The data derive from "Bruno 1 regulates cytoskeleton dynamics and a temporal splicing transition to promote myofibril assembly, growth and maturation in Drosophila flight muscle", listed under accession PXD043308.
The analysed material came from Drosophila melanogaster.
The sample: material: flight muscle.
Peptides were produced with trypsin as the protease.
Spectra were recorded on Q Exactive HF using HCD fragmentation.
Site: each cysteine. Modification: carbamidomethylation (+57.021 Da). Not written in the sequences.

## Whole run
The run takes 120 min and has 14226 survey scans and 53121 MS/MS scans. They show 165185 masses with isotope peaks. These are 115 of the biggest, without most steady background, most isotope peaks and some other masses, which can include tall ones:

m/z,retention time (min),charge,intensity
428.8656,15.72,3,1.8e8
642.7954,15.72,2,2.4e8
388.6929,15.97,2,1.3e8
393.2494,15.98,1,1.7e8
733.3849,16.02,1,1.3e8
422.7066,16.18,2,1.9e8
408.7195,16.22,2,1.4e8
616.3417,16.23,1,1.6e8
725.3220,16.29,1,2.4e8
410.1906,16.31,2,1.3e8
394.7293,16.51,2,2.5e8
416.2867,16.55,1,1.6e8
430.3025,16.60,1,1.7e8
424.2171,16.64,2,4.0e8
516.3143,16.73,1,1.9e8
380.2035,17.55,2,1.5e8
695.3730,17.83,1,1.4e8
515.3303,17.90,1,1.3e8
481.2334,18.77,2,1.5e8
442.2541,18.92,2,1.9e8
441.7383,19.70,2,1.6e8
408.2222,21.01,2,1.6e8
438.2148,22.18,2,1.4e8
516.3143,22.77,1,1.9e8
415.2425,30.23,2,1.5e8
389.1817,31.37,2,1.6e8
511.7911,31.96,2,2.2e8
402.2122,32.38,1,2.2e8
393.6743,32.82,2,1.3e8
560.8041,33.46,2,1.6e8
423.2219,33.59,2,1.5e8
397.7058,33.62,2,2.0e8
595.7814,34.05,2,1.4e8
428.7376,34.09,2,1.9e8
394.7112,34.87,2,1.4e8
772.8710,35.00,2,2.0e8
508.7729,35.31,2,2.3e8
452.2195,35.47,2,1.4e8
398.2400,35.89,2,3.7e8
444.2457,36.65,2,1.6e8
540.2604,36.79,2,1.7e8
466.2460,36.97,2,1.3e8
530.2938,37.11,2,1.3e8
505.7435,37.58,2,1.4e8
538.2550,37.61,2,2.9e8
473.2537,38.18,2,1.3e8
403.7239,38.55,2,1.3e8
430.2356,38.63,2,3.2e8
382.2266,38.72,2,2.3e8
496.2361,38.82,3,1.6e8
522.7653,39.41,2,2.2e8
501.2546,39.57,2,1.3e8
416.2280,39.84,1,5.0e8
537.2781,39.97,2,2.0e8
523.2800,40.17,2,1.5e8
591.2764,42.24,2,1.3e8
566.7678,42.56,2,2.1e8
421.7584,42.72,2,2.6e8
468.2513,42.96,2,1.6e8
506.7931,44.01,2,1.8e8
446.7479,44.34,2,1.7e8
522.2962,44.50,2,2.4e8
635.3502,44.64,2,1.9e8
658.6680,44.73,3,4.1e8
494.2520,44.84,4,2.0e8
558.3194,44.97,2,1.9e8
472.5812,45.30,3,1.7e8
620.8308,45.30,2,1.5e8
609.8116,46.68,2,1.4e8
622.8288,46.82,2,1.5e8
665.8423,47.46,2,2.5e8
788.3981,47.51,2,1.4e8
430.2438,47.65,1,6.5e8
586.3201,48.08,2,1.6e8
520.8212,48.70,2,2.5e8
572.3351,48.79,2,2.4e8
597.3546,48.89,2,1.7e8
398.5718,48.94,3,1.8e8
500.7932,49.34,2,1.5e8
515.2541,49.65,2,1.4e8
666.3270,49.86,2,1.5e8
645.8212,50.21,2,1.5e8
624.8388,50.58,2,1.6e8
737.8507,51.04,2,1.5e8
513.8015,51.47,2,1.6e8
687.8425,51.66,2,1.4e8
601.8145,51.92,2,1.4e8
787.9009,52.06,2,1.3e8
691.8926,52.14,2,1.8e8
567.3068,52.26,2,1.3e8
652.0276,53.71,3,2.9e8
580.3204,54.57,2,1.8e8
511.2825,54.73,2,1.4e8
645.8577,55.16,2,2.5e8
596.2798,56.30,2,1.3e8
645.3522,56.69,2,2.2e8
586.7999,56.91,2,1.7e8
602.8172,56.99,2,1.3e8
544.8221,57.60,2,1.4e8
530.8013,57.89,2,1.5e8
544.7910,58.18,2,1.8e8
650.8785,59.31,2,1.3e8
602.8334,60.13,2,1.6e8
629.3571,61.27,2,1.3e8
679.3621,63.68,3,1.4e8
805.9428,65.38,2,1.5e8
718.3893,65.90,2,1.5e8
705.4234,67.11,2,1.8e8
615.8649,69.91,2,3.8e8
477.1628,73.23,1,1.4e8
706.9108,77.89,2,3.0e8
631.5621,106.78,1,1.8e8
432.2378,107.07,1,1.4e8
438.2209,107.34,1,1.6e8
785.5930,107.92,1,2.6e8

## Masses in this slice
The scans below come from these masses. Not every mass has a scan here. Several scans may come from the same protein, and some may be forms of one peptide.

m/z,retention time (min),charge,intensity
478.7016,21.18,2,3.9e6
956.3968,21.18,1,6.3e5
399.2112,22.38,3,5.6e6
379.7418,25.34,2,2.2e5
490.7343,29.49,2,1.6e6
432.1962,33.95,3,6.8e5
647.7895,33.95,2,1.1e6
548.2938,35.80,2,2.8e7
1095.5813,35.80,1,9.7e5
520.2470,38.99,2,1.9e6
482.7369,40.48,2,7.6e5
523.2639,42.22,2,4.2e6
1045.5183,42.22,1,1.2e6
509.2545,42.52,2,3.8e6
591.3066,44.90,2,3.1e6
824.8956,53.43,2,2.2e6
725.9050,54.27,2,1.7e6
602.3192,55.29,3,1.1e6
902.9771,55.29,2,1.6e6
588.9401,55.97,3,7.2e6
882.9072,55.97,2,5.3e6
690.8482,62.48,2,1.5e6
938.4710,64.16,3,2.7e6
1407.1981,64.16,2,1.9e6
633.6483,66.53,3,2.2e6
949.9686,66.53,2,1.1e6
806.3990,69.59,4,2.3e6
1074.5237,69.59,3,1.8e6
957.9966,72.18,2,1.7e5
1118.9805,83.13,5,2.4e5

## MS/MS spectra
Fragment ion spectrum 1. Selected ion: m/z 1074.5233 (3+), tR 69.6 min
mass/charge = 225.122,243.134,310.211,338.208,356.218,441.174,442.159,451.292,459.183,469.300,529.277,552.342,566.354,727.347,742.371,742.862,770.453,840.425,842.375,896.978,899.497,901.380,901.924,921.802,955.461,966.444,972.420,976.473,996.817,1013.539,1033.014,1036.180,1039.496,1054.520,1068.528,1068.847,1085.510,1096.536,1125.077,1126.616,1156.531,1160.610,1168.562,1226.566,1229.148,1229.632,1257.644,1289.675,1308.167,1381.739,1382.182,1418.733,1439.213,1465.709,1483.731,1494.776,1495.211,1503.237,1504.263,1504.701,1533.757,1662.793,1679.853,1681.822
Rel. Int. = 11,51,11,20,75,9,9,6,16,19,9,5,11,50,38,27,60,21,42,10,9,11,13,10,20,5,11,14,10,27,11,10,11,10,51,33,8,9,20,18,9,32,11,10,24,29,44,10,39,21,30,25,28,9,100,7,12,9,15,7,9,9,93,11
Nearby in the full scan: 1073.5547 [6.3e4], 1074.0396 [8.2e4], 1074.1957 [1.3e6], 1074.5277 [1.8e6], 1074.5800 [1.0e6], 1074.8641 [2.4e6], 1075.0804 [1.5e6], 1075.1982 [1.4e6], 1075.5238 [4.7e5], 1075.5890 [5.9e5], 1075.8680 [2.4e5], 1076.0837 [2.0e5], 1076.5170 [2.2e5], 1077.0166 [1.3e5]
Ranked matches:
* NTQDFTGHALALFRDDEYLNEPAVNTIR as its M+1 isotope (99%)
From: Rab GDP dissociation inhibitor (Gdi, Q9VLB7)
Annotated peaks:
ion	m/z
y7	770.453
y18^2	1068.528
y22^2	1257.644
y23^2	1308.167
y20^2	1160.610
y25^2	1439.213
y9	1013.539
y12	1418.733
y21^2	1229.148
y19^2	1125.077
y10	1126.616
b4	459.183
y16^2	976.473
b16^2	901.924
y17^2	1033.014
b9	972.420
b8	901.380
y11	1289.675
y27^3	1036.180
y26^2	1503.237
y8	899.497
y13	1533.757
b11	1156.531
b4-NH3	442.159
b4-H2O	441.174
b10	1085.510
b17^2	966.444

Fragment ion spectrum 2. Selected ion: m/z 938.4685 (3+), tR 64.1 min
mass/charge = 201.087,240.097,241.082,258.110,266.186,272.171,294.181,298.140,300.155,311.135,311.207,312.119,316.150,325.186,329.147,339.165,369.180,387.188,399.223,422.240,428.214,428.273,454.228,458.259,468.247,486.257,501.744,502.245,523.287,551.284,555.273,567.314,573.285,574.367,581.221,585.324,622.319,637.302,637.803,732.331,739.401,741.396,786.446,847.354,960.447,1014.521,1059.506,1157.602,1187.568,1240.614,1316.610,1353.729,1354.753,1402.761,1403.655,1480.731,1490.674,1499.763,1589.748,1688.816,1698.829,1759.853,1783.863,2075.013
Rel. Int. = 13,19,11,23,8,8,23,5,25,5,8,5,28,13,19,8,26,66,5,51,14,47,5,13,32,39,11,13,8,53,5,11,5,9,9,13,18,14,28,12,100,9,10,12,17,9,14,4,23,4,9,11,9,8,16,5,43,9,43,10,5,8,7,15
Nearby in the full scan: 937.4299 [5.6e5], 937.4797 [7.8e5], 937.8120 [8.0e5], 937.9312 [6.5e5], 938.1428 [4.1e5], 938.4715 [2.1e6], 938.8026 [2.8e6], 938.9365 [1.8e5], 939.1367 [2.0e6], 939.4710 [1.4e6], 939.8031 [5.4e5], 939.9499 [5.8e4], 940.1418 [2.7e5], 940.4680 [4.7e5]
Ranked matches:
* SVEAVVSSEGAVIDRPEGYEPPVQEAV (90%)
From: Small ribosomal subunit protein eS1 (RpS3A, P55830)
Annotated peaks:
ion	m/z
y7	739.401
b4	387.188
internal PPVQE	551.284
internal PPVQ	422.240
b5	486.257
b5-H2O	468.247
b3	316.150
b4-H2O	369.180
y3-H2O	300.155
internal PPV	294.181
internal EGA	258.110
internal EGA-H2O	240.097
internal QEA	329.147
internal PPVQEA	622.319
b20	2075.013
y4-H2O	428.214
internal PVQ	325.186
a5	458.259
b6	585.324
b6-H2O	567.314
b15	1499.763
internal PVQE	454.228
internal VEAV	399.223
y15	1698.829
internal QEA-H2O	311.135
b3-H2O	298.140
y24-H2O^2	1240.614

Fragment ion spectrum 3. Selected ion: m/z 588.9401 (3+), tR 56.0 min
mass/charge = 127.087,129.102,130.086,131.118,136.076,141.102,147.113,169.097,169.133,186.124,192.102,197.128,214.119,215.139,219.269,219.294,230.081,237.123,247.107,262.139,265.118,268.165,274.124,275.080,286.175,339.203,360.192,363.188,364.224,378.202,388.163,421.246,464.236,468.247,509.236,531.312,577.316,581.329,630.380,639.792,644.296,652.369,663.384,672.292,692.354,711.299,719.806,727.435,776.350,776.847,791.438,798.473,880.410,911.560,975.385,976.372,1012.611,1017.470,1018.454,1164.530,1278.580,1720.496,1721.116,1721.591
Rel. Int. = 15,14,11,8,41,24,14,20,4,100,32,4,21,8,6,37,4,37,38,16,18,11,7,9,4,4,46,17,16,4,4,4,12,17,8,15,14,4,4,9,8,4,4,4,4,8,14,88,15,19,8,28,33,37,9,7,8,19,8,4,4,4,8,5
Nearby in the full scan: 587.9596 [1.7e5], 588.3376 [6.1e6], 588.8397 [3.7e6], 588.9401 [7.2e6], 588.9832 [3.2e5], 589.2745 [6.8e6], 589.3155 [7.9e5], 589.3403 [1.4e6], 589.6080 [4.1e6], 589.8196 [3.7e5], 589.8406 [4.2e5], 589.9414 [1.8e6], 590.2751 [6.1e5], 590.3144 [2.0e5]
Ranked matches:
* NVLCNFHGMDLTTDK (99%)
From: Small ribosomal subunit protein eS1 (RpS3A, P55830)
Annotated peaks:
ion	m/z
a2	186.124
y8	880.410
b2	214.119
y9	1017.470
y13^2 iso1	776.847
y3	363.188
y2	262.139
y13^2	776.350
y1	147.113
y12^2	719.806
y5	577.316
y1-H2O	129.102
y4	464.236
y1-NH3	130.086
y11^2	639.792
y9^2	509.236
y12-NH3^2	711.299
y6	692.354
internal LCN	388.163
y11	1278.580
y10	1164.530
Probably co-isolated: YTLAPVAAELK, 2+, precursor 588.34. Ions: b2 265.118, b3 378.202, y5 531.312, y6 630.380, y7 727.435, y8 798.473, y9 911.560, y10 1012.611

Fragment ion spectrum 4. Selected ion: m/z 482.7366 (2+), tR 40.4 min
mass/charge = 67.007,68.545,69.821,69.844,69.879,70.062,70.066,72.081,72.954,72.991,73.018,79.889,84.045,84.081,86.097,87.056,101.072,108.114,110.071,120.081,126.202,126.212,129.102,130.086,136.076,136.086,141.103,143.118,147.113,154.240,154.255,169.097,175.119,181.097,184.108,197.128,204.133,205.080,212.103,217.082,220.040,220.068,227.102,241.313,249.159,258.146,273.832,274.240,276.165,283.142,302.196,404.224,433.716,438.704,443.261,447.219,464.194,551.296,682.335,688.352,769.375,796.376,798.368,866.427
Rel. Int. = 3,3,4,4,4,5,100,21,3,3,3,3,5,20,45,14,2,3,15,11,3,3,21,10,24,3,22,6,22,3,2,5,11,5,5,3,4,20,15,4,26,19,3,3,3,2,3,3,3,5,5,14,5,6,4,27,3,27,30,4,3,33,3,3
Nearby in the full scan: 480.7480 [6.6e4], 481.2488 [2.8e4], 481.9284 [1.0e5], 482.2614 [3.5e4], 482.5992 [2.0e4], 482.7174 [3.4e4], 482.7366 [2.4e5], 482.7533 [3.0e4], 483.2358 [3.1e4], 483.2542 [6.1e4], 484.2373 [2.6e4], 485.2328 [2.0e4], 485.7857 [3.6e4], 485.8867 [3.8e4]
Ranked matches:
* APNMFQTR (99%)
From: Small ribosomal subunit protein eS1 (RpS3A, P55830)
Annotated peaks:
ion	m/z
imm(P)	70.066
y6	796.376
y5	682.335
y7^2	447.219
y4	551.296
a2	141.103
internal PN	212.103
imm(N)	87.056
y3	404.224
imm(F)	120.081
y1	175.119
y7-NH3^2	438.704
imm(Q-NH3)	84.045
b3	283.142
b2	169.097
internal PN-CO	184.108
y2	276.165
imm(Q)	101.072

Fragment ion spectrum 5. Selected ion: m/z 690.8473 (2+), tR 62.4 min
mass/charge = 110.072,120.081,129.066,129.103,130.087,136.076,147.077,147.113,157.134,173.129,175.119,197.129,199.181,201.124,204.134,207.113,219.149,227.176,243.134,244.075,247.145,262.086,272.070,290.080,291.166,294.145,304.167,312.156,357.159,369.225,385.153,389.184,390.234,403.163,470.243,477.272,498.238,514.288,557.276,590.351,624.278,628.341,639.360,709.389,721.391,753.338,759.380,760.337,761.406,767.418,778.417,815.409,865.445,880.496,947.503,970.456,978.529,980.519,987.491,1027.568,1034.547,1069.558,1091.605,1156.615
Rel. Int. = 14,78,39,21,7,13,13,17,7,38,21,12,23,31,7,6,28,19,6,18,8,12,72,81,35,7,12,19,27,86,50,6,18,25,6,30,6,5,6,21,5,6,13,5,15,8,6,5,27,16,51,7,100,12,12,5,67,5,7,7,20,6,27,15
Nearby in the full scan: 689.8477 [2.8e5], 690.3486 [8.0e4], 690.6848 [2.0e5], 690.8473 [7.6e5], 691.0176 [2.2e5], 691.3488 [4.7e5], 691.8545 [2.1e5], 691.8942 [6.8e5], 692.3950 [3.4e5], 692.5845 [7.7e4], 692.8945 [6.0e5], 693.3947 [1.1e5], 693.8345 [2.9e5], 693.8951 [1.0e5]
Ranked matches:
* ECILSGMLSVSGK (99%)
From: Rab GDP dissociation inhibitor (Gdi, Q9VLB7)
Annotated peaks:
ion	m/z
y9	865.445
b2	290.080
b2-H2O	272.070
y10	978.529
y8	778.417
b3-H2O	385.153
internal LS-CO	173.129
y3	291.166
internal LS	201.124
y5	477.272
y11	1091.605
b3	403.163
internal IL-CO	199.181
y1-H2O	129.103
y6	590.351
internal IL	227.176
y4	390.234
y1	147.113
y7	721.391
a2	262.086
y2	204.134
y1-NH3	130.087
internal LSGM	389.184
b4-H2O	498.238

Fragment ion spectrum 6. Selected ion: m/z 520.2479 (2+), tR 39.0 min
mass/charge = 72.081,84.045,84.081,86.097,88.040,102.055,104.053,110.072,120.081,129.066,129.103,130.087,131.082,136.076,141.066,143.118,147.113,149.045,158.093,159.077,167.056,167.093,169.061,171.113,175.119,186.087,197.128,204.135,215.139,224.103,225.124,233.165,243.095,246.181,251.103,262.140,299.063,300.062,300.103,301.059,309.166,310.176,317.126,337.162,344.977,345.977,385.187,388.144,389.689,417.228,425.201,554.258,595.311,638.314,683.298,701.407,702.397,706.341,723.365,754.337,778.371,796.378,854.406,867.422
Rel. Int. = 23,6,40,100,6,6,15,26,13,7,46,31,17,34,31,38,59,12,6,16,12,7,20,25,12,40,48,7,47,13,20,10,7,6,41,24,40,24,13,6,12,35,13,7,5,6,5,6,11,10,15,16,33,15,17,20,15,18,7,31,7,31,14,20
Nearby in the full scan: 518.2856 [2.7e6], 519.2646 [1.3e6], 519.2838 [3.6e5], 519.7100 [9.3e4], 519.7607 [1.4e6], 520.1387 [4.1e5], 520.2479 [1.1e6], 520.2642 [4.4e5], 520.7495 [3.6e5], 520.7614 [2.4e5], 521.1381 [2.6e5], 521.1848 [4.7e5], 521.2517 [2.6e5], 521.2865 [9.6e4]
Ranked matches:
* ANMQGLYDK (99%)
From: Rab GDP dissociation inhibitor (Gdi, Q9VLB7)
Annotated peaks:
ion	m/z
imm(L/I)	86.097
y1	147.113
y1-H2O	129.103
imm(K-NH3)	84.081
b2	186.087
imm(Y)	136.076
y5	595.311
y1-NH3	130.087
y2	262.140
b2-NH3	169.061
y6-NH3	706.341
imm(M)	104.053
y3	425.201
y7	854.406
b3	317.126
b3-NH3	300.103
y6	723.365
b7	778.371
imm(Q-NH3)	84.045
a2	158.093
imm(D)	88.040

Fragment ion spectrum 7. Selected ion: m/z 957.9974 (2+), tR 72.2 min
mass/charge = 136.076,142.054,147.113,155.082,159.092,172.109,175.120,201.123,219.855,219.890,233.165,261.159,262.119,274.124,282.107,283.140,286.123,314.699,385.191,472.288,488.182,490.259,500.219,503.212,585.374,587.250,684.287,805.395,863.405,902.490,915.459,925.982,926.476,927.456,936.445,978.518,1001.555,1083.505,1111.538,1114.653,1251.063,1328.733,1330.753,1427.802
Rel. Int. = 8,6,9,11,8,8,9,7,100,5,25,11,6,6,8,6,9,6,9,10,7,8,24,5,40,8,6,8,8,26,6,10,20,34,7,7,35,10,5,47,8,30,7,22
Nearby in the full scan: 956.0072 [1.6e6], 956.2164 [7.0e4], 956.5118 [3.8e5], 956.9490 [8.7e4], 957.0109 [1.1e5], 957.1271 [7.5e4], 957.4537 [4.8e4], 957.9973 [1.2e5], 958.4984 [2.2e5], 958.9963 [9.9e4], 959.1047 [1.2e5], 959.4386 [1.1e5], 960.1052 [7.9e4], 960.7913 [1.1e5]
Ranked matches:
* SDPGMVDVLVTTDLPSIR (90%)
From: GH17801p (Dmel\CG17660, Q9VQ34)
Annotated peaks:
ion	m/z
y10	1114.653
y5	585.374
y9	1001.555
y12	1328.733
y8	902.490
internal PGMVD	500.219
y13	1427.802
y4	472.288
y1	175.120
internal PGMV	385.191
internal PGM	286.123
b3-H2O	282.107
b6	587.250
b5	488.182

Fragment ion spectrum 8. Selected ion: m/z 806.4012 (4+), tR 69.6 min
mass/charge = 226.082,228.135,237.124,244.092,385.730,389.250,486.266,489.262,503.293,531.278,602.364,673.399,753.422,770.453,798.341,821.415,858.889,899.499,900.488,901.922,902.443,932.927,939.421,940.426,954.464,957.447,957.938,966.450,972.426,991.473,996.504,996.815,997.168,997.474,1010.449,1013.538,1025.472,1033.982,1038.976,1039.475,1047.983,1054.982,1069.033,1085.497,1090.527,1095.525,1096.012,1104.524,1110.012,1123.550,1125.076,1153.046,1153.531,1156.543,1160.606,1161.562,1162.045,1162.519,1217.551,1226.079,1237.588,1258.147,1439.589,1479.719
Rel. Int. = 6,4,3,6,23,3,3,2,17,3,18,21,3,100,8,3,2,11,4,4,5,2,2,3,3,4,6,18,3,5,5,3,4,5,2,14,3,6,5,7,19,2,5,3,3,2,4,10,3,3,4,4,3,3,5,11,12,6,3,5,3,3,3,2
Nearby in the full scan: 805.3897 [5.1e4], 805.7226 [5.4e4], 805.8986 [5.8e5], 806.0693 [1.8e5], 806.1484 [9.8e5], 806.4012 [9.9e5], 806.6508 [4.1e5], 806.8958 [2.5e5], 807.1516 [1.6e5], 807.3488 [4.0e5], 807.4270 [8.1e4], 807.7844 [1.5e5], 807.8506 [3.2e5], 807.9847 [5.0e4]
Ranked matches:
* NTQDFTGHALALFRDDEYLNEPAVNTIR as its M+2 isotope (99%)
From: Rab GDP dissociation inhibitor (Gdi, Q9VLB7)
Annotated peaks:
ion	m/z
y7	770.453
y7^2	385.730
y6	673.399
b18^2	1047.983
b17^2	966.450
y5	602.364
y4	503.293
y9	1013.538
b20^2	1161.562
y8	899.499
b19^2	1104.524
b18-NH3^2	1039.475
internal QD	244.092
b17-NH3^2	957.938
y9-NH3	996.504
y20^2	1160.606
b21^2	1226.079
b18-H2O^2	1038.976
y19^2	1125.076
b20-NH3^2	1153.046
internal LN	228.135
b19-NH3^2	1096.012
b16^2	901.922
b17-H2O^2	957.447
b9	972.426
y3	389.250
b10	1085.497
b11	1156.543
y7-NH3	753.422
b21-NH3^2	1217.551
y4-NH3	486.266
b19-H2O^2	1095.525

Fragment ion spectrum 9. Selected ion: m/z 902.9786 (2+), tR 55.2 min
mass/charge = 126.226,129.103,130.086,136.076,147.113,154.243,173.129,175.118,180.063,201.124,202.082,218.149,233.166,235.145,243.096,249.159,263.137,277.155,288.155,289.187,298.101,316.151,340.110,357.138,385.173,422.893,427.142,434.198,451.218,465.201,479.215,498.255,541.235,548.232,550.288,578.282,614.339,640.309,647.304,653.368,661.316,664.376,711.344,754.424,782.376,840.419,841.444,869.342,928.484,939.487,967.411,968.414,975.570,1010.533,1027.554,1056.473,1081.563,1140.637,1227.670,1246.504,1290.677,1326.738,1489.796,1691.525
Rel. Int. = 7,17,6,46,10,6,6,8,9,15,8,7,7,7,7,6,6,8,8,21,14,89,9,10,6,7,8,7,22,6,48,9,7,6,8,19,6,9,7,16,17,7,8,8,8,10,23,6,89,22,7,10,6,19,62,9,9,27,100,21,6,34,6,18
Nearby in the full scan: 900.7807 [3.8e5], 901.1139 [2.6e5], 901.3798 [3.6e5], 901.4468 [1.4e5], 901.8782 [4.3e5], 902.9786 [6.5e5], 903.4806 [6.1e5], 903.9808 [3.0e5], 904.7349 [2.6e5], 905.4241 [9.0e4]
Ranked matches:
* SDIYVSLVSSTHQVAAK (99%)
From: Rab GDP dissociation inhibitor (Gdi, Q9VLB7)
Annotated peaks:
ion	m/z
y12	1227.670
b3	316.151
y9	928.484
y10	1027.554
b4	479.215
imm(Y)	136.076
y13	1326.738
y11	1140.637
a4	451.218
y3	289.187
b5	578.282
y10-NH3	1010.533
y1-H2O	129.103
y6	653.368
y2-NH3	201.124
y1	147.113
internal IY	277.155
a5	550.288
a3	288.155
y7	754.424
internal YV-CO	235.145
b6-H2O	647.304
y2	218.149
internal IY-CO	249.159
y12^2	614.339
y1-NH3	130.086
y14	1489.796
internal YV	263.137

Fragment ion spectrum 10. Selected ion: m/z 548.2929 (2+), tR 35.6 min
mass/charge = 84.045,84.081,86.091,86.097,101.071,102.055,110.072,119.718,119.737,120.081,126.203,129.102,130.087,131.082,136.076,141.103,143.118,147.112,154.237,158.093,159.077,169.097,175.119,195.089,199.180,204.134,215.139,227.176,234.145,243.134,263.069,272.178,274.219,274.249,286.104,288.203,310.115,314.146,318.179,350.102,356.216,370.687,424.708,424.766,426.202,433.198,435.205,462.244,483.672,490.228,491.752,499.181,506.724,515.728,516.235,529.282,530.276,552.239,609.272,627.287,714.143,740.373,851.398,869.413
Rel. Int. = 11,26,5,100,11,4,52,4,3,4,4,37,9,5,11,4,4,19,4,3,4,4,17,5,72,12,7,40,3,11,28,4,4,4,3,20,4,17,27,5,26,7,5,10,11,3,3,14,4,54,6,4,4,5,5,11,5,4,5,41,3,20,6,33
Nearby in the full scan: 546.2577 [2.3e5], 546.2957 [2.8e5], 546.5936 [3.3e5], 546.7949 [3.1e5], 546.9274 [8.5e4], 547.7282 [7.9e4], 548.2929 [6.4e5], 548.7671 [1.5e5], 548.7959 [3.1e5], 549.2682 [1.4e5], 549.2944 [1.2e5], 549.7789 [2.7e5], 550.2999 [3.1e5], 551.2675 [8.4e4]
Ranked matches:
* LLELHGDGGGK (99%)
From: Small ribosomal subunit protein eS1 (RpS3A, P55830)
Annotated peaks:
ion	m/z
imm(L/I)	86.097
a2	199.180
y6	490.228
imm(H)	110.072
y7	627.287
b2	227.176
y1-H2O	129.102
y9	869.413
y4	318.179
b3	356.216
imm(K-NH3)	84.081
y8	740.373
y1	147.112
y7^2	314.146
y2	204.134
internal LE	243.134
imm(E-H2O)	84.045
y9-H2O^2	426.202
y1-NH3	130.087
internal LE-CO	215.139
y8^2	370.687
y10^2	491.752
y9-H2O	851.398
y7-H2O	609.272
internal HG	195.089
imm(E)	102.055
internal HGD	310.115
y9^2	435.205
y5	433.198

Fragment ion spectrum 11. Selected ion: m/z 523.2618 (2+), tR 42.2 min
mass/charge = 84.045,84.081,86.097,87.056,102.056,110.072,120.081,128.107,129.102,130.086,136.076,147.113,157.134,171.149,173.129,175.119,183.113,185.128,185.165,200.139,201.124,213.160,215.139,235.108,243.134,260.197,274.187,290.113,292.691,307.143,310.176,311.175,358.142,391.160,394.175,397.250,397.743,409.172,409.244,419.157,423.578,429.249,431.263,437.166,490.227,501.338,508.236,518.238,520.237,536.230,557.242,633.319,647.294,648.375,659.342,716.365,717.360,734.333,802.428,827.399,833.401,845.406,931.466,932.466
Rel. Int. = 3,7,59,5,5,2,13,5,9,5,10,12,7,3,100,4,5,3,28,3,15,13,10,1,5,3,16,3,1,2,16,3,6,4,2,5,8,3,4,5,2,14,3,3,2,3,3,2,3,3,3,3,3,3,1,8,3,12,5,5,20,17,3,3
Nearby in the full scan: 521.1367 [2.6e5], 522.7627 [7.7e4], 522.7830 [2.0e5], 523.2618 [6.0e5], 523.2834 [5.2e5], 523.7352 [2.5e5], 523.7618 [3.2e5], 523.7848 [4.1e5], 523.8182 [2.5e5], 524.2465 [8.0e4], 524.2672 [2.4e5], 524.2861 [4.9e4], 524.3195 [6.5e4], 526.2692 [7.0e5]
Ranked matches:
* SIEGSYVYK (99%)
From: Rab GDP dissociation inhibitor (Gdi, Q9VLB7)
Annotated peaks:
ion	m/z
a2	173.129
imm(L/I)	86.097
y7	845.406
y2	310.176
b2	201.124
y1	147.113
imm(Y)	136.076
internal IE-CO	215.139
y1-H2O	129.102
y6	716.365
imm(K-NH3)	84.081
y7-H2O	827.399
b2-H2O	183.113
imm(E)	102.056
internal IE	243.134
y1-NH3	130.086
y3	409.244
internal EGSY	437.166
imm(E-H2O)	84.045
y5	659.342

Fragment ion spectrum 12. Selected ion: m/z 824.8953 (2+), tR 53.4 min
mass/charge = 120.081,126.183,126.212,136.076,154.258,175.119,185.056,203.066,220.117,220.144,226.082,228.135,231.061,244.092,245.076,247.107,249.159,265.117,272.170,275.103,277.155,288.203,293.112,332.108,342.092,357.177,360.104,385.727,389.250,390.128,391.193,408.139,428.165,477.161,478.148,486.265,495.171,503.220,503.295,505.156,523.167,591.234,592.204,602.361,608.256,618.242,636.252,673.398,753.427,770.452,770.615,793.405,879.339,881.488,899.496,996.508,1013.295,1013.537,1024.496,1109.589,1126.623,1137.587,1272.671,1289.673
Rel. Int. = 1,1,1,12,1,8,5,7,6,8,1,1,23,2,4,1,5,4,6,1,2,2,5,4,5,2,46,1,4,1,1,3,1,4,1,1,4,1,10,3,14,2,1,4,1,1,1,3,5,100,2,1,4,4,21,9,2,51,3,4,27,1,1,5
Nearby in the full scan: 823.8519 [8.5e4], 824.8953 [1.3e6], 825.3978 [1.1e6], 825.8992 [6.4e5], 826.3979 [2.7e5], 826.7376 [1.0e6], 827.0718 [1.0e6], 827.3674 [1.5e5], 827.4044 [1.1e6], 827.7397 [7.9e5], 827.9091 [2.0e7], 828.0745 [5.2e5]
Ranked matches:
* DDEYLNEPAVNTIR (99%)
From: Rab GDP dissociation inhibitor (Gdi, Q9VLB7)
Annotated peaks:
ion	m/z
y7	770.452
y9	1013.537
b3	360.104
y10	1126.623
b2	231.061
y8	899.496
b4	523.167
imm(Y)	136.076
y4	503.295
y9-NH3	996.508
y1	175.119
a2	203.066
b3-H2O	342.092
internal EY	293.112
y7-NH3	753.427
y11	1289.673
internal YL-CO	249.159
internal DE	245.076
a3	332.108
y8-H2O	881.488
y5	602.361
y10-NH3	1109.589
y3	389.250
a4	495.171
b7	879.339
internal EY-CO	265.117
y6	673.398
internal DEY	408.139
b4-H2O	505.156
internal NE	244.092
internal LNE	357.177
internal YL	277.155
y2	288.203
b5-H2O	618.242
internal NE-H2O	226.082
internal LN	228.135
a5	608.256
b5	636.252
y4-NH3	486.265
y11-NH3	1272.671
y7^2	385.727
internal DEY-H2O	390.128
internal EY-H2O	275.103

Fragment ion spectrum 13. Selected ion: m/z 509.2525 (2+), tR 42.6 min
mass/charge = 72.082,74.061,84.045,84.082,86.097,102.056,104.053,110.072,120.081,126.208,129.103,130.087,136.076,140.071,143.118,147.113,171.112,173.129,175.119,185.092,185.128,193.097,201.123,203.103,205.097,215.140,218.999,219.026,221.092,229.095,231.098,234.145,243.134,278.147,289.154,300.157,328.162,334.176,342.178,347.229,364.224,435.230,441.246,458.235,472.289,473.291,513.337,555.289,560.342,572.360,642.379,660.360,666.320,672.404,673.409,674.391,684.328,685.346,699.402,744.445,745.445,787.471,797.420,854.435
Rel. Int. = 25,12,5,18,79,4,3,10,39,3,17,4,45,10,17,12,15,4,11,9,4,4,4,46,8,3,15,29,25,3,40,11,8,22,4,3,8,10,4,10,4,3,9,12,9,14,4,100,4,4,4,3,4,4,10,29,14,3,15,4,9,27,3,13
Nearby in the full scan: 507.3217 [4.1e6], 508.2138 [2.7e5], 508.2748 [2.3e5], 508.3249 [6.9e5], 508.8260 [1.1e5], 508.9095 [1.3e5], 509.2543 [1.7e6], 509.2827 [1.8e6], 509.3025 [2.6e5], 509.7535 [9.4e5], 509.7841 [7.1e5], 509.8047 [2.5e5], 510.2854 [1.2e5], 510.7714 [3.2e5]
Ranked matches:
* YGLEPPGER (99%)
From: Rab GDP dissociation inhibitor (Gdi, Q9VLB7)
Annotated peaks:
ion	m/z
y5	555.289
imm(L/I)	86.097
imm(Y)	136.076
b2	221.092
y5^2	278.147
y6	684.328
y8	854.435
y4	458.235
y1	175.119
b3	334.176
imm(E-H2O)	84.045
imm(E)	102.056
a2	193.097
y6-H2O	666.320
y7	797.420
internal GLE	300.157

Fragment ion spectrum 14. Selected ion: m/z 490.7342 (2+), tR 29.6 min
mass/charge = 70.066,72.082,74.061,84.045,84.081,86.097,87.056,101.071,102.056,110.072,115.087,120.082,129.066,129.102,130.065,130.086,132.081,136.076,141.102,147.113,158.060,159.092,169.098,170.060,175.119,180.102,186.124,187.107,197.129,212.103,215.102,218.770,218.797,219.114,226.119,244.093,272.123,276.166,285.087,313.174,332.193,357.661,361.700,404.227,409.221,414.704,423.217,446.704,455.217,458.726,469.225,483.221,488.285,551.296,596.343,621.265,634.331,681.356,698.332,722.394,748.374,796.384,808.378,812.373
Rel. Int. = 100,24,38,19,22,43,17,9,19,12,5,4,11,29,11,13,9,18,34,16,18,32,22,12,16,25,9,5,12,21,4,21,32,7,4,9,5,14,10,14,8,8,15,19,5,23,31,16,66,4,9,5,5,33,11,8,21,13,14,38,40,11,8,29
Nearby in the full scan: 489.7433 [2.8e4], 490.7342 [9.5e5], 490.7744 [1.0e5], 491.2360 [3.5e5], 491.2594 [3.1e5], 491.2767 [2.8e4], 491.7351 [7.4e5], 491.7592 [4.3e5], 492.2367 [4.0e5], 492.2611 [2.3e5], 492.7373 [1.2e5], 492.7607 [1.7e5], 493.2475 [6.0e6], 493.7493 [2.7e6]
Against scan 4, the neutral mass is about 16.00 Da heavier. Recurring here: scan 4's b2, y1, y2, y3 and y4. Moved by the same mass, divided by the ion's charge: scan 4's y5 to 698.332, y6 to 812.373, y7^2 to 455.217.
Ranked matches:
* APNM[+15.9949]FQTR (99%)
From: Small ribosomal subunit protein eS1 (RpS3A, P55830)
Annotated peaks:
ion	m/z
imm(P)	70.066
y7^2	455.217
y6-CH4SO	748.374
imm(T)	74.061
a2	141.102
y4	551.296
y7-CH4SO^2	423.217
y6	812.373
b2	169.098
y5-CH4SO	634.331
y3	404.227
imm(Q-NH3)	84.045
imm(N)	87.056
y1	175.119
y7-NH3^2	446.704
y5	698.332
y2	276.166
imm(Q)	101.071
imm(F)	120.082

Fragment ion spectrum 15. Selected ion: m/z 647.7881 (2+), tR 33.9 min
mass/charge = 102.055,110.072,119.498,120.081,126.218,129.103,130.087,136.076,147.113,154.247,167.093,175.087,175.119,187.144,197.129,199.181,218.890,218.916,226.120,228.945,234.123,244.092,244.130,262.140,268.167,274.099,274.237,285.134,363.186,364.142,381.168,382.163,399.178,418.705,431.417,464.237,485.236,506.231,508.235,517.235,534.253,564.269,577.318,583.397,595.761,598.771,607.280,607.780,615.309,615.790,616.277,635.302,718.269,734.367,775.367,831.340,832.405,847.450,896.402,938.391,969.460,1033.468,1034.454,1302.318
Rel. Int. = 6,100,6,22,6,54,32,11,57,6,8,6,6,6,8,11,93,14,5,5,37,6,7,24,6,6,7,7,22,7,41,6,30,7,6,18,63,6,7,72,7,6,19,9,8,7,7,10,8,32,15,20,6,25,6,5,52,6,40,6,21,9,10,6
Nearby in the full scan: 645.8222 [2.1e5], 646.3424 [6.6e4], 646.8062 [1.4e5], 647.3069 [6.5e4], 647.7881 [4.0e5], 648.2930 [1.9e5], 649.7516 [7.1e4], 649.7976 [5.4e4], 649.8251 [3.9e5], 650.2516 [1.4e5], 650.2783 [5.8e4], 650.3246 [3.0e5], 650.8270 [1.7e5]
Against scan 3, this peptide measures about 470.24 Da lighter. Recurring here: scan 3's y1, y2, y3, y4 and y5.
Ranked matches:
* NFHGM[+15.9949]DLTTDK (99%)
From: Small ribosomal subunit protein eS1 (RpS3A, P55830)
Annotated peaks:
ion	m/z
imm(H)	110.072
y9^2	517.235
y9-CH4SO^2	485.236
y1	147.113
y1-H2O	129.103
y8-CH4SO	832.405
b3-H2O	381.168
y8	896.402
a2	234.123
y1-NH3	130.087
precursor-CH4SO^2	615.790
b3	399.178
y2	262.140
y3	363.186
imm(F)	120.081
y9-CH4SO	969.460
y5	577.318
y4	464.237
y9	1033.468
y9-H2O^2	508.235
internal FH	285.134
y2-H2O	244.130
b6	718.269
b7	831.340

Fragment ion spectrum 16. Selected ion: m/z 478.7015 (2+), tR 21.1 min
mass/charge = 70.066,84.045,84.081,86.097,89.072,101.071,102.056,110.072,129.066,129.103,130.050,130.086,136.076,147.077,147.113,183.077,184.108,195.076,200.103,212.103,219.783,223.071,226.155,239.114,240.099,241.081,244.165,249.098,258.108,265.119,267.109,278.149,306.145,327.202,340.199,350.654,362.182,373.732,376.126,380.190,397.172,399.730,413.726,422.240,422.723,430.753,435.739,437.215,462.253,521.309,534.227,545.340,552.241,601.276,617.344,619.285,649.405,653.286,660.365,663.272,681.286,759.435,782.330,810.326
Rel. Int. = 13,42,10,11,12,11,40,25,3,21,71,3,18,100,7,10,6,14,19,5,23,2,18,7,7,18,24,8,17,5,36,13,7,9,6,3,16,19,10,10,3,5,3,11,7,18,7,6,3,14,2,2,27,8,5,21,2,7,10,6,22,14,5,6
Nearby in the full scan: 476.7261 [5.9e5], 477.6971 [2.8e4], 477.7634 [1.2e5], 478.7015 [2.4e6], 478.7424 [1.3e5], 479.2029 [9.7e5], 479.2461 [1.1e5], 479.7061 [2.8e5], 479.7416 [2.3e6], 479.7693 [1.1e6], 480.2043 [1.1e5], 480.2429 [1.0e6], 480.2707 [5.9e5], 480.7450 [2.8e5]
Ranked matches:
* HELGDEEQ (99%)
From: Rab GDP dissociation inhibitor (Gdi, Q9VLB7)
Annotated peaks:
ion	m/z
y1	147.077
y1-NH3	130.050
imm(E-H2O)	84.045
imm(E)	102.056
b2	267.109
b5	552.241
imm(H)	110.072
b6	681.286
y2-H2O	258.108
b3-H2O	362.182
imm(Q)	101.071
imm(L/I)	86.097
b3	380.190
b2-H2O	249.098
a2	239.114
a6	653.286
b4	437.215
b6-H2O	663.272
b7	810.326
a7	782.330
y1-H2O	129.066
b5-H2O	534.227

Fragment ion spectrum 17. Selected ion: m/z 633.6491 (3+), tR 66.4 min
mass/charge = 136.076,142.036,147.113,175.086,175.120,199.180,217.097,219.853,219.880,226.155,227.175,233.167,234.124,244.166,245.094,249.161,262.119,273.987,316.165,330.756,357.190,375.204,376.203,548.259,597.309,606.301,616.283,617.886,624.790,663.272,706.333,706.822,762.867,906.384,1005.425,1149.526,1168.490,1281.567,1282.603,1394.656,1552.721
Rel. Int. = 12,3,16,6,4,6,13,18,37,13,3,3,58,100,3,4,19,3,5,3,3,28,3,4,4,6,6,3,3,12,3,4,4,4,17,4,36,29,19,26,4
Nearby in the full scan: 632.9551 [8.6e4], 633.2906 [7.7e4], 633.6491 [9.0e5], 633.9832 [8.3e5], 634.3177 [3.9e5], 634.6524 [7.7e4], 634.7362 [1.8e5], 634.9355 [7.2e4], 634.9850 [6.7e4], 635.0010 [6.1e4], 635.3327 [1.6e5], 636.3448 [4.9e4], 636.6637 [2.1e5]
Ranked matches:
* NFLIYVQDFREDDPK (99%)
From: Rab GDP dissociation inhibitor (Gdi, Q9VLB7)
Annotated peaks:
ion	m/z
y2	244.166
a2	234.124
b3	375.204
b2	262.119
y1	147.113
y2-H2O	226.155
imm(Y)	136.076
y10-NH3^2	616.283
internal LI-CO	199.180
y12^2	762.867
y9	1149.526
internal LI	227.175
y11^2	706.333
y10^2	624.790
b2-NH3	245.094
b3-H2O	357.190

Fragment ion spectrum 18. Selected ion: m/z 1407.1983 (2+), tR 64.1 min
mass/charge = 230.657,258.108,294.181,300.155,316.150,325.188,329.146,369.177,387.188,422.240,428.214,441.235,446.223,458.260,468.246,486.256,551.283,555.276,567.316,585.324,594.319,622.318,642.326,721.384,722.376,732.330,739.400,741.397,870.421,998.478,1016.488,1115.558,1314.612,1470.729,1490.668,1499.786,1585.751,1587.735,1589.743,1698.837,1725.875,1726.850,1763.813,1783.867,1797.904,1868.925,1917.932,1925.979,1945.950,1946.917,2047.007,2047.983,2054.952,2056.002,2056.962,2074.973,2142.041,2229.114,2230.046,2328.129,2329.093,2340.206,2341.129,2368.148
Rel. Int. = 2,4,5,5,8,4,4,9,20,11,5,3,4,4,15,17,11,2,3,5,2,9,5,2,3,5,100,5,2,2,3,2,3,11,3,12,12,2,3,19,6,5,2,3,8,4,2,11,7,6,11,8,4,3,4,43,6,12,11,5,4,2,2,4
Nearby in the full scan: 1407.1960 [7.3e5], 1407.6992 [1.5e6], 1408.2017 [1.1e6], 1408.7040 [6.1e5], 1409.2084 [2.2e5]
Same neutral mass as scan 2, at another charge and at about the same time. The peaks in common include that scan's b3, b4, b5, b6, b15, b20, y7 and y15.
Ranked matches:
* SVEAVVSSEGAVIDRPEGYEPPVQEAV (99%)
From: Small ribosomal subunit protein eS1 (RpS3A, P55830)
Annotated peaks:
ion	m/z
y7	739.400
b20	2074.973
b4	387.188
y15	1698.837
b5	486.256
b5-H2O	468.246
y14	1585.751
b15	1499.786
internal PPVQ	422.240
y18	1925.979
internal PPVQE	551.283
y13	1470.729
a20	2047.007
b4-H2O	369.177
internal PPVQEA	622.318
y16	1797.904
b3	316.150
b19	1945.950
b17	1725.875
y20	2142.041
y4-H2O	428.214
b6	585.324
y3-H2O	300.155
internal PPV	294.181
y22	2328.129
y17	1868.925
b23	2368.148
a5	458.260
y4	446.223
internal QEA	329.146
internal PVQ	325.188
internal QE	258.108
b20-H2O	2056.962
y7-NH3	722.376
y12	1314.612
b11	1016.488
b6-H2O	567.316
b9-H2O	870.421
b11-H2O	998.478
y7-H2O	721.384
b12	1115.558

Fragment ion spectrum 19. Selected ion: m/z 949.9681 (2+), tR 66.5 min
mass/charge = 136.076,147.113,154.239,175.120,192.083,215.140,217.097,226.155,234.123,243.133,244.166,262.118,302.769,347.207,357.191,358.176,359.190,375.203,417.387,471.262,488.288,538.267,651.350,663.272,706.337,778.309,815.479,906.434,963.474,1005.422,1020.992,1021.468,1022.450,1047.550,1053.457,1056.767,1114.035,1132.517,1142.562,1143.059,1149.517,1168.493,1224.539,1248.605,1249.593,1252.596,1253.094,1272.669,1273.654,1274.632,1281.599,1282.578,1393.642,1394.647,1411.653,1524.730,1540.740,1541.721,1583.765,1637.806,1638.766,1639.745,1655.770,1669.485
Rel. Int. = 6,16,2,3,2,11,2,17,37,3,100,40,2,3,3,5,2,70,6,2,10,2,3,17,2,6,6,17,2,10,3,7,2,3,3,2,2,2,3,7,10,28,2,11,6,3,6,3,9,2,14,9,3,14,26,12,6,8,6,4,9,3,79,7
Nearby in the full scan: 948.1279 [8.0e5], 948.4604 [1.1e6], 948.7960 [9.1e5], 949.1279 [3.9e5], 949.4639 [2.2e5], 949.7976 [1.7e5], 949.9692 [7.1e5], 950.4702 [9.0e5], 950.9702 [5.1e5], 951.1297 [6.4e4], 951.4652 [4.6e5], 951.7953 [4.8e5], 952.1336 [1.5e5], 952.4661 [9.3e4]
The same neutral mass as scan 17, at another charge and at about the same time. Recurring here: scan 17's b2, b3, y1, y2, y9 and y11^2.
Ranked matches:
* NFLIYVQDFREDDPK (99%)
From: Rab GDP dissociation inhibitor (Gdi, Q9VLB7)
Annotated peaks:
ion	m/z
y2	244.166
b13	1655.770
b3	375.203
b2	262.118
a2	234.123
y11	1411.653
y2-H2O	226.155
y7	906.434
y1	147.113
y12	1524.730
b4	488.288
y9	1149.517
y8	1021.468
imm(Y)	136.076
b12	1540.740
b3-NH3	358.176
y13	1637.806
y11-H2O	1393.642
b3-H2O	357.191
b5	651.350
a3	347.207
b4-NH3	471.262
y3	359.190
y11^2	706.337

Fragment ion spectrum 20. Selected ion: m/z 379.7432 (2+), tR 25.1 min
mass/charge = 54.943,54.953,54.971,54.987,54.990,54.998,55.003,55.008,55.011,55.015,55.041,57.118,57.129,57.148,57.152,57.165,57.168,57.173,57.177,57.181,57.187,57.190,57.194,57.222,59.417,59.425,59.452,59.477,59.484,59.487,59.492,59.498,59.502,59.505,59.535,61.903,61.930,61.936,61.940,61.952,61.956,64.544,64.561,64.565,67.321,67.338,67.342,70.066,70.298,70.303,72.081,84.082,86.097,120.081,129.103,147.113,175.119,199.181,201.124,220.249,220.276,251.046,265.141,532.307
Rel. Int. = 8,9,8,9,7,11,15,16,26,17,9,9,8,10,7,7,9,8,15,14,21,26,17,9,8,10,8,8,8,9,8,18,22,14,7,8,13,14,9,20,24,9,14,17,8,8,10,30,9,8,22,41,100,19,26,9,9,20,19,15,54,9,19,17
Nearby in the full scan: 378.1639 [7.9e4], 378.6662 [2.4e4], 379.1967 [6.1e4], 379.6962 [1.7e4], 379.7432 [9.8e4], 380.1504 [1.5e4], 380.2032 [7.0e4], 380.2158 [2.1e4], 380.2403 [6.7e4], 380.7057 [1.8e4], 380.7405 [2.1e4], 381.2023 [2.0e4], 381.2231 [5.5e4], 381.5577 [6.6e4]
Ranked matches: none found

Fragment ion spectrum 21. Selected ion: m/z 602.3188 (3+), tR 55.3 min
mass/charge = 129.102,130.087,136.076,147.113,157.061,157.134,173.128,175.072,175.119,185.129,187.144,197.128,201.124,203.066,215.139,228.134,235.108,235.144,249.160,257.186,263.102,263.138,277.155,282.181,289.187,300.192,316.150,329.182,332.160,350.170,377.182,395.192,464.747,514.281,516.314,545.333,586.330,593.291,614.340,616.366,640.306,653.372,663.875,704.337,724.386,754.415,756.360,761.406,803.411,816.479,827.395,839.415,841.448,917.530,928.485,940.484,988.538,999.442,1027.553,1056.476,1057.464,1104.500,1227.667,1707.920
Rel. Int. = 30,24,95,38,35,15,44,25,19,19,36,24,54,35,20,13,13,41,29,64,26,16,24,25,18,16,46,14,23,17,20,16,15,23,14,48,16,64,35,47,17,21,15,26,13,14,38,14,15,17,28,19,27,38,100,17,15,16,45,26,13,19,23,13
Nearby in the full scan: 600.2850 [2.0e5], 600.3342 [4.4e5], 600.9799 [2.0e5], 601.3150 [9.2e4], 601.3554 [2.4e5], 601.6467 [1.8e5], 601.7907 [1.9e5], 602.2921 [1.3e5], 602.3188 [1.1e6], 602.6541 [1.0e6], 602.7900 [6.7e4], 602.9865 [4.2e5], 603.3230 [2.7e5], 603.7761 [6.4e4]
Same neutral mass as scan 9, at another charge and at about the same time. Recurring here: that scan's y1, y3, y6, y7, y9, y10, y12 and y12^2.
Ranked matches:
* SDIYVSLVSSTHQVAAK (99%)
From: Rab GDP dissociation inhibitor (Gdi, Q9VLB7)
Annotated peaks:
ion	m/z
y9	928.485
imm(Y)	136.076
y2-NH3	201.124
b3	316.150
y10	1027.553
y1	147.113
b2	203.066
y12^2	614.340
y1-H2O	129.102
y8	841.448
internal VSL-H2O	282.181
a2	175.072
y1-NH3	130.087
y12	1227.667
internal YVS-H2O	332.160
y10^2	514.281
y6	653.372
y3	289.187
internal YVS	350.170
internal VSL	300.192
y13^2	663.875
y9^2	464.747
y7	754.415
y5	516.314
Probably co-isolated: FDIAYPYGEK, 2+, precursor 601.79. Ions: b2 263.102, y5 593.291, y6 756.360, y7 827.395, y8 940.484

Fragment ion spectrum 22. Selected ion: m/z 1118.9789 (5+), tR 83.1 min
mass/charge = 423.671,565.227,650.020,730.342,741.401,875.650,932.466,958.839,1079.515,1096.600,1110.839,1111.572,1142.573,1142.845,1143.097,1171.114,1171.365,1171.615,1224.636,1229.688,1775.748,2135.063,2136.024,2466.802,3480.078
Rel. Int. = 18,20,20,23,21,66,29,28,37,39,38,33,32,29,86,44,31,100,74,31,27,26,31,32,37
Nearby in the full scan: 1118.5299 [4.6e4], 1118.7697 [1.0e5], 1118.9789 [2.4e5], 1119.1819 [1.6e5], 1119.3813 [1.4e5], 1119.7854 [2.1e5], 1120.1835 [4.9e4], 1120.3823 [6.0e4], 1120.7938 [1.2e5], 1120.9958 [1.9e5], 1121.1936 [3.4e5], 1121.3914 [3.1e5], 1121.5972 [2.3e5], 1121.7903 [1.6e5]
Ranked matches: not identified

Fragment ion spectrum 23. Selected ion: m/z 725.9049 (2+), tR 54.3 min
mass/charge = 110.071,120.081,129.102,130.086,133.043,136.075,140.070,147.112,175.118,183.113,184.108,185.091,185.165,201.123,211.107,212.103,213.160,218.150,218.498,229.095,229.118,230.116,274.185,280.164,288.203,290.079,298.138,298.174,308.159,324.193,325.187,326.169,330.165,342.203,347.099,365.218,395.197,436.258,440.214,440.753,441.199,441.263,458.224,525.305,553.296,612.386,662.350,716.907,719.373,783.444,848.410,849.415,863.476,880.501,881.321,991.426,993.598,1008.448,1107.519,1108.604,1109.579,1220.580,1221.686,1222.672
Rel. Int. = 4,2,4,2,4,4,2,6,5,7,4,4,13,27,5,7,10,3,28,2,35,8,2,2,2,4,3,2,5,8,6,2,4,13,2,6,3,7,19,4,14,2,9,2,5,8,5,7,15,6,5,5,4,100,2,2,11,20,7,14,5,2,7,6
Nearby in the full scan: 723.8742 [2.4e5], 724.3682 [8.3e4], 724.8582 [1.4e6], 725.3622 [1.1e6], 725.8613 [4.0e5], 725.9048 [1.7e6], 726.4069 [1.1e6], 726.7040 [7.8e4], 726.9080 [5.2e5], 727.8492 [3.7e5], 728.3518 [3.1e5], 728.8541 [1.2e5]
Ranked matches:
* QTIDIPGNPQIVR (99%)
From: UPAR/Ly6 domain-containing protein CG9338 (CG9338, Q9VIH9)
Annotated peaks:
ion	m/z
y8	880.501
b4-H2O	440.214
b4-NH3	441.199
y10	1108.604
internal IV-CO	185.165
y9	993.598
internal IV	213.160
b4	458.224
y5	612.386
b2	230.116
b2-H2O	212.103
y11	1221.686
precursor-H2O^2	716.907
y7	783.444
b3-H2O	325.187
b5-H2O	553.296
y1	175.118
internal TID	330.165
y8^2	440.753
y8-NH3	863.476
b3-NH3	326.169
y2	274.185
Probably co-isolated: EVLVCEGPEAFAK, 2+, precursor 724.86. Ions: y1 147.112, y2 218.150, b2 229.118, b3 342.203, y3 365.218, y4 436.258, y6 662.350, y7 719.373, y8 848.410, y9 1008.448, y10 1107.519

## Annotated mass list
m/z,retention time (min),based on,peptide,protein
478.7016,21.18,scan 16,HELGDEEQ,Gdi
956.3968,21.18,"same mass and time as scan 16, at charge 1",HELGDEEQ,Gdi
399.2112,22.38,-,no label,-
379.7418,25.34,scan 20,no label,-
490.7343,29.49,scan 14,APNM[+15.9949]FQTR,RpS3A
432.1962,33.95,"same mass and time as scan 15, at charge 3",NFHGM[+15.9949]DLTTDK,RpS3A
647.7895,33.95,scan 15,NFHGM[+15.9949]DLTTDK,RpS3A
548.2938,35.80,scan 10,LLELHGDGGGK,RpS3A
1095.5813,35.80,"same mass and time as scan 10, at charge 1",LLELHGDGGGK,RpS3A
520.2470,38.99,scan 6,ANMQGLYDK,Gdi
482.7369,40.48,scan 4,APNMFQTR,RpS3A
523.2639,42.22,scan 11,SIEGSYVYK,Gdi
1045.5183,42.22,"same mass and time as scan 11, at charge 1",SIEGSYVYK,Gdi
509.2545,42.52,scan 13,YGLEPPGER,Gdi
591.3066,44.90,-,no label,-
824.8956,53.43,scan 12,DDEYLNEPAVNTIR,Gdi
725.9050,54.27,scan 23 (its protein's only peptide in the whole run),QTIDIPGNPQIVR,CG9338 (rests on one peptide)
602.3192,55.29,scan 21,SDIYVSLVSSTHQVAAK,Gdi
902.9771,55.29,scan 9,SDIYVSLVSSTHQVAAK,Gdi
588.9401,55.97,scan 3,NVLCNFHGMDLTTDK,RpS3A
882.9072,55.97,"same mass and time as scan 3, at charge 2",NVLCNFHGMDLTTDK,RpS3A
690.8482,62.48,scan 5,ECILSGMLSVSGK,Gdi
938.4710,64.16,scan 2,SVEAVVSSEGAVIDRPEGYEPPVQEAV,RpS3A
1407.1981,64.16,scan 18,SVEAVVSSEGAVIDRPEGYEPPVQEAV,RpS3A
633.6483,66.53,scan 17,NFLIYVQDFREDDPK,Gdi
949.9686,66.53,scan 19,NFLIYVQDFREDDPK,Gdi
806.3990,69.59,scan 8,NTQDFTGHALALFRDDEYLNEPAVNTIR as its M+2 isotope,Gdi
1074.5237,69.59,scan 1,NTQDFTGHALALFRDDEYLNEPAVNTIR as its M+1 isotope,Gdi
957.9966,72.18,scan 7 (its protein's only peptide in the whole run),SDPGMVDVLVTTDLPSIR,GH17801p (Q9VQ34) (rests on one peptide)
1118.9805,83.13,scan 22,no label,-

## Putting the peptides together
- Scans 1, 5, 6, 8, 9, 11, 12, 13, 16, 17, 19 and 21: 9 peptides of Rab GDP dissociation inhibitor (Gdi, Q9VLB7). These scans cover residues 16-28, 56-64, 103-111, 141-155, 165-173, 179-206, 330-346 and 436-443 of its 443 residues.
- Scans 2, 3, 4, 10, 14, 15 and 18: 5 peptides of Small ribosomal subunit protein eS1 (RpS3A, P55830). These scans cover residues 35-42, 98-112 and 231-268 of its 268 residues.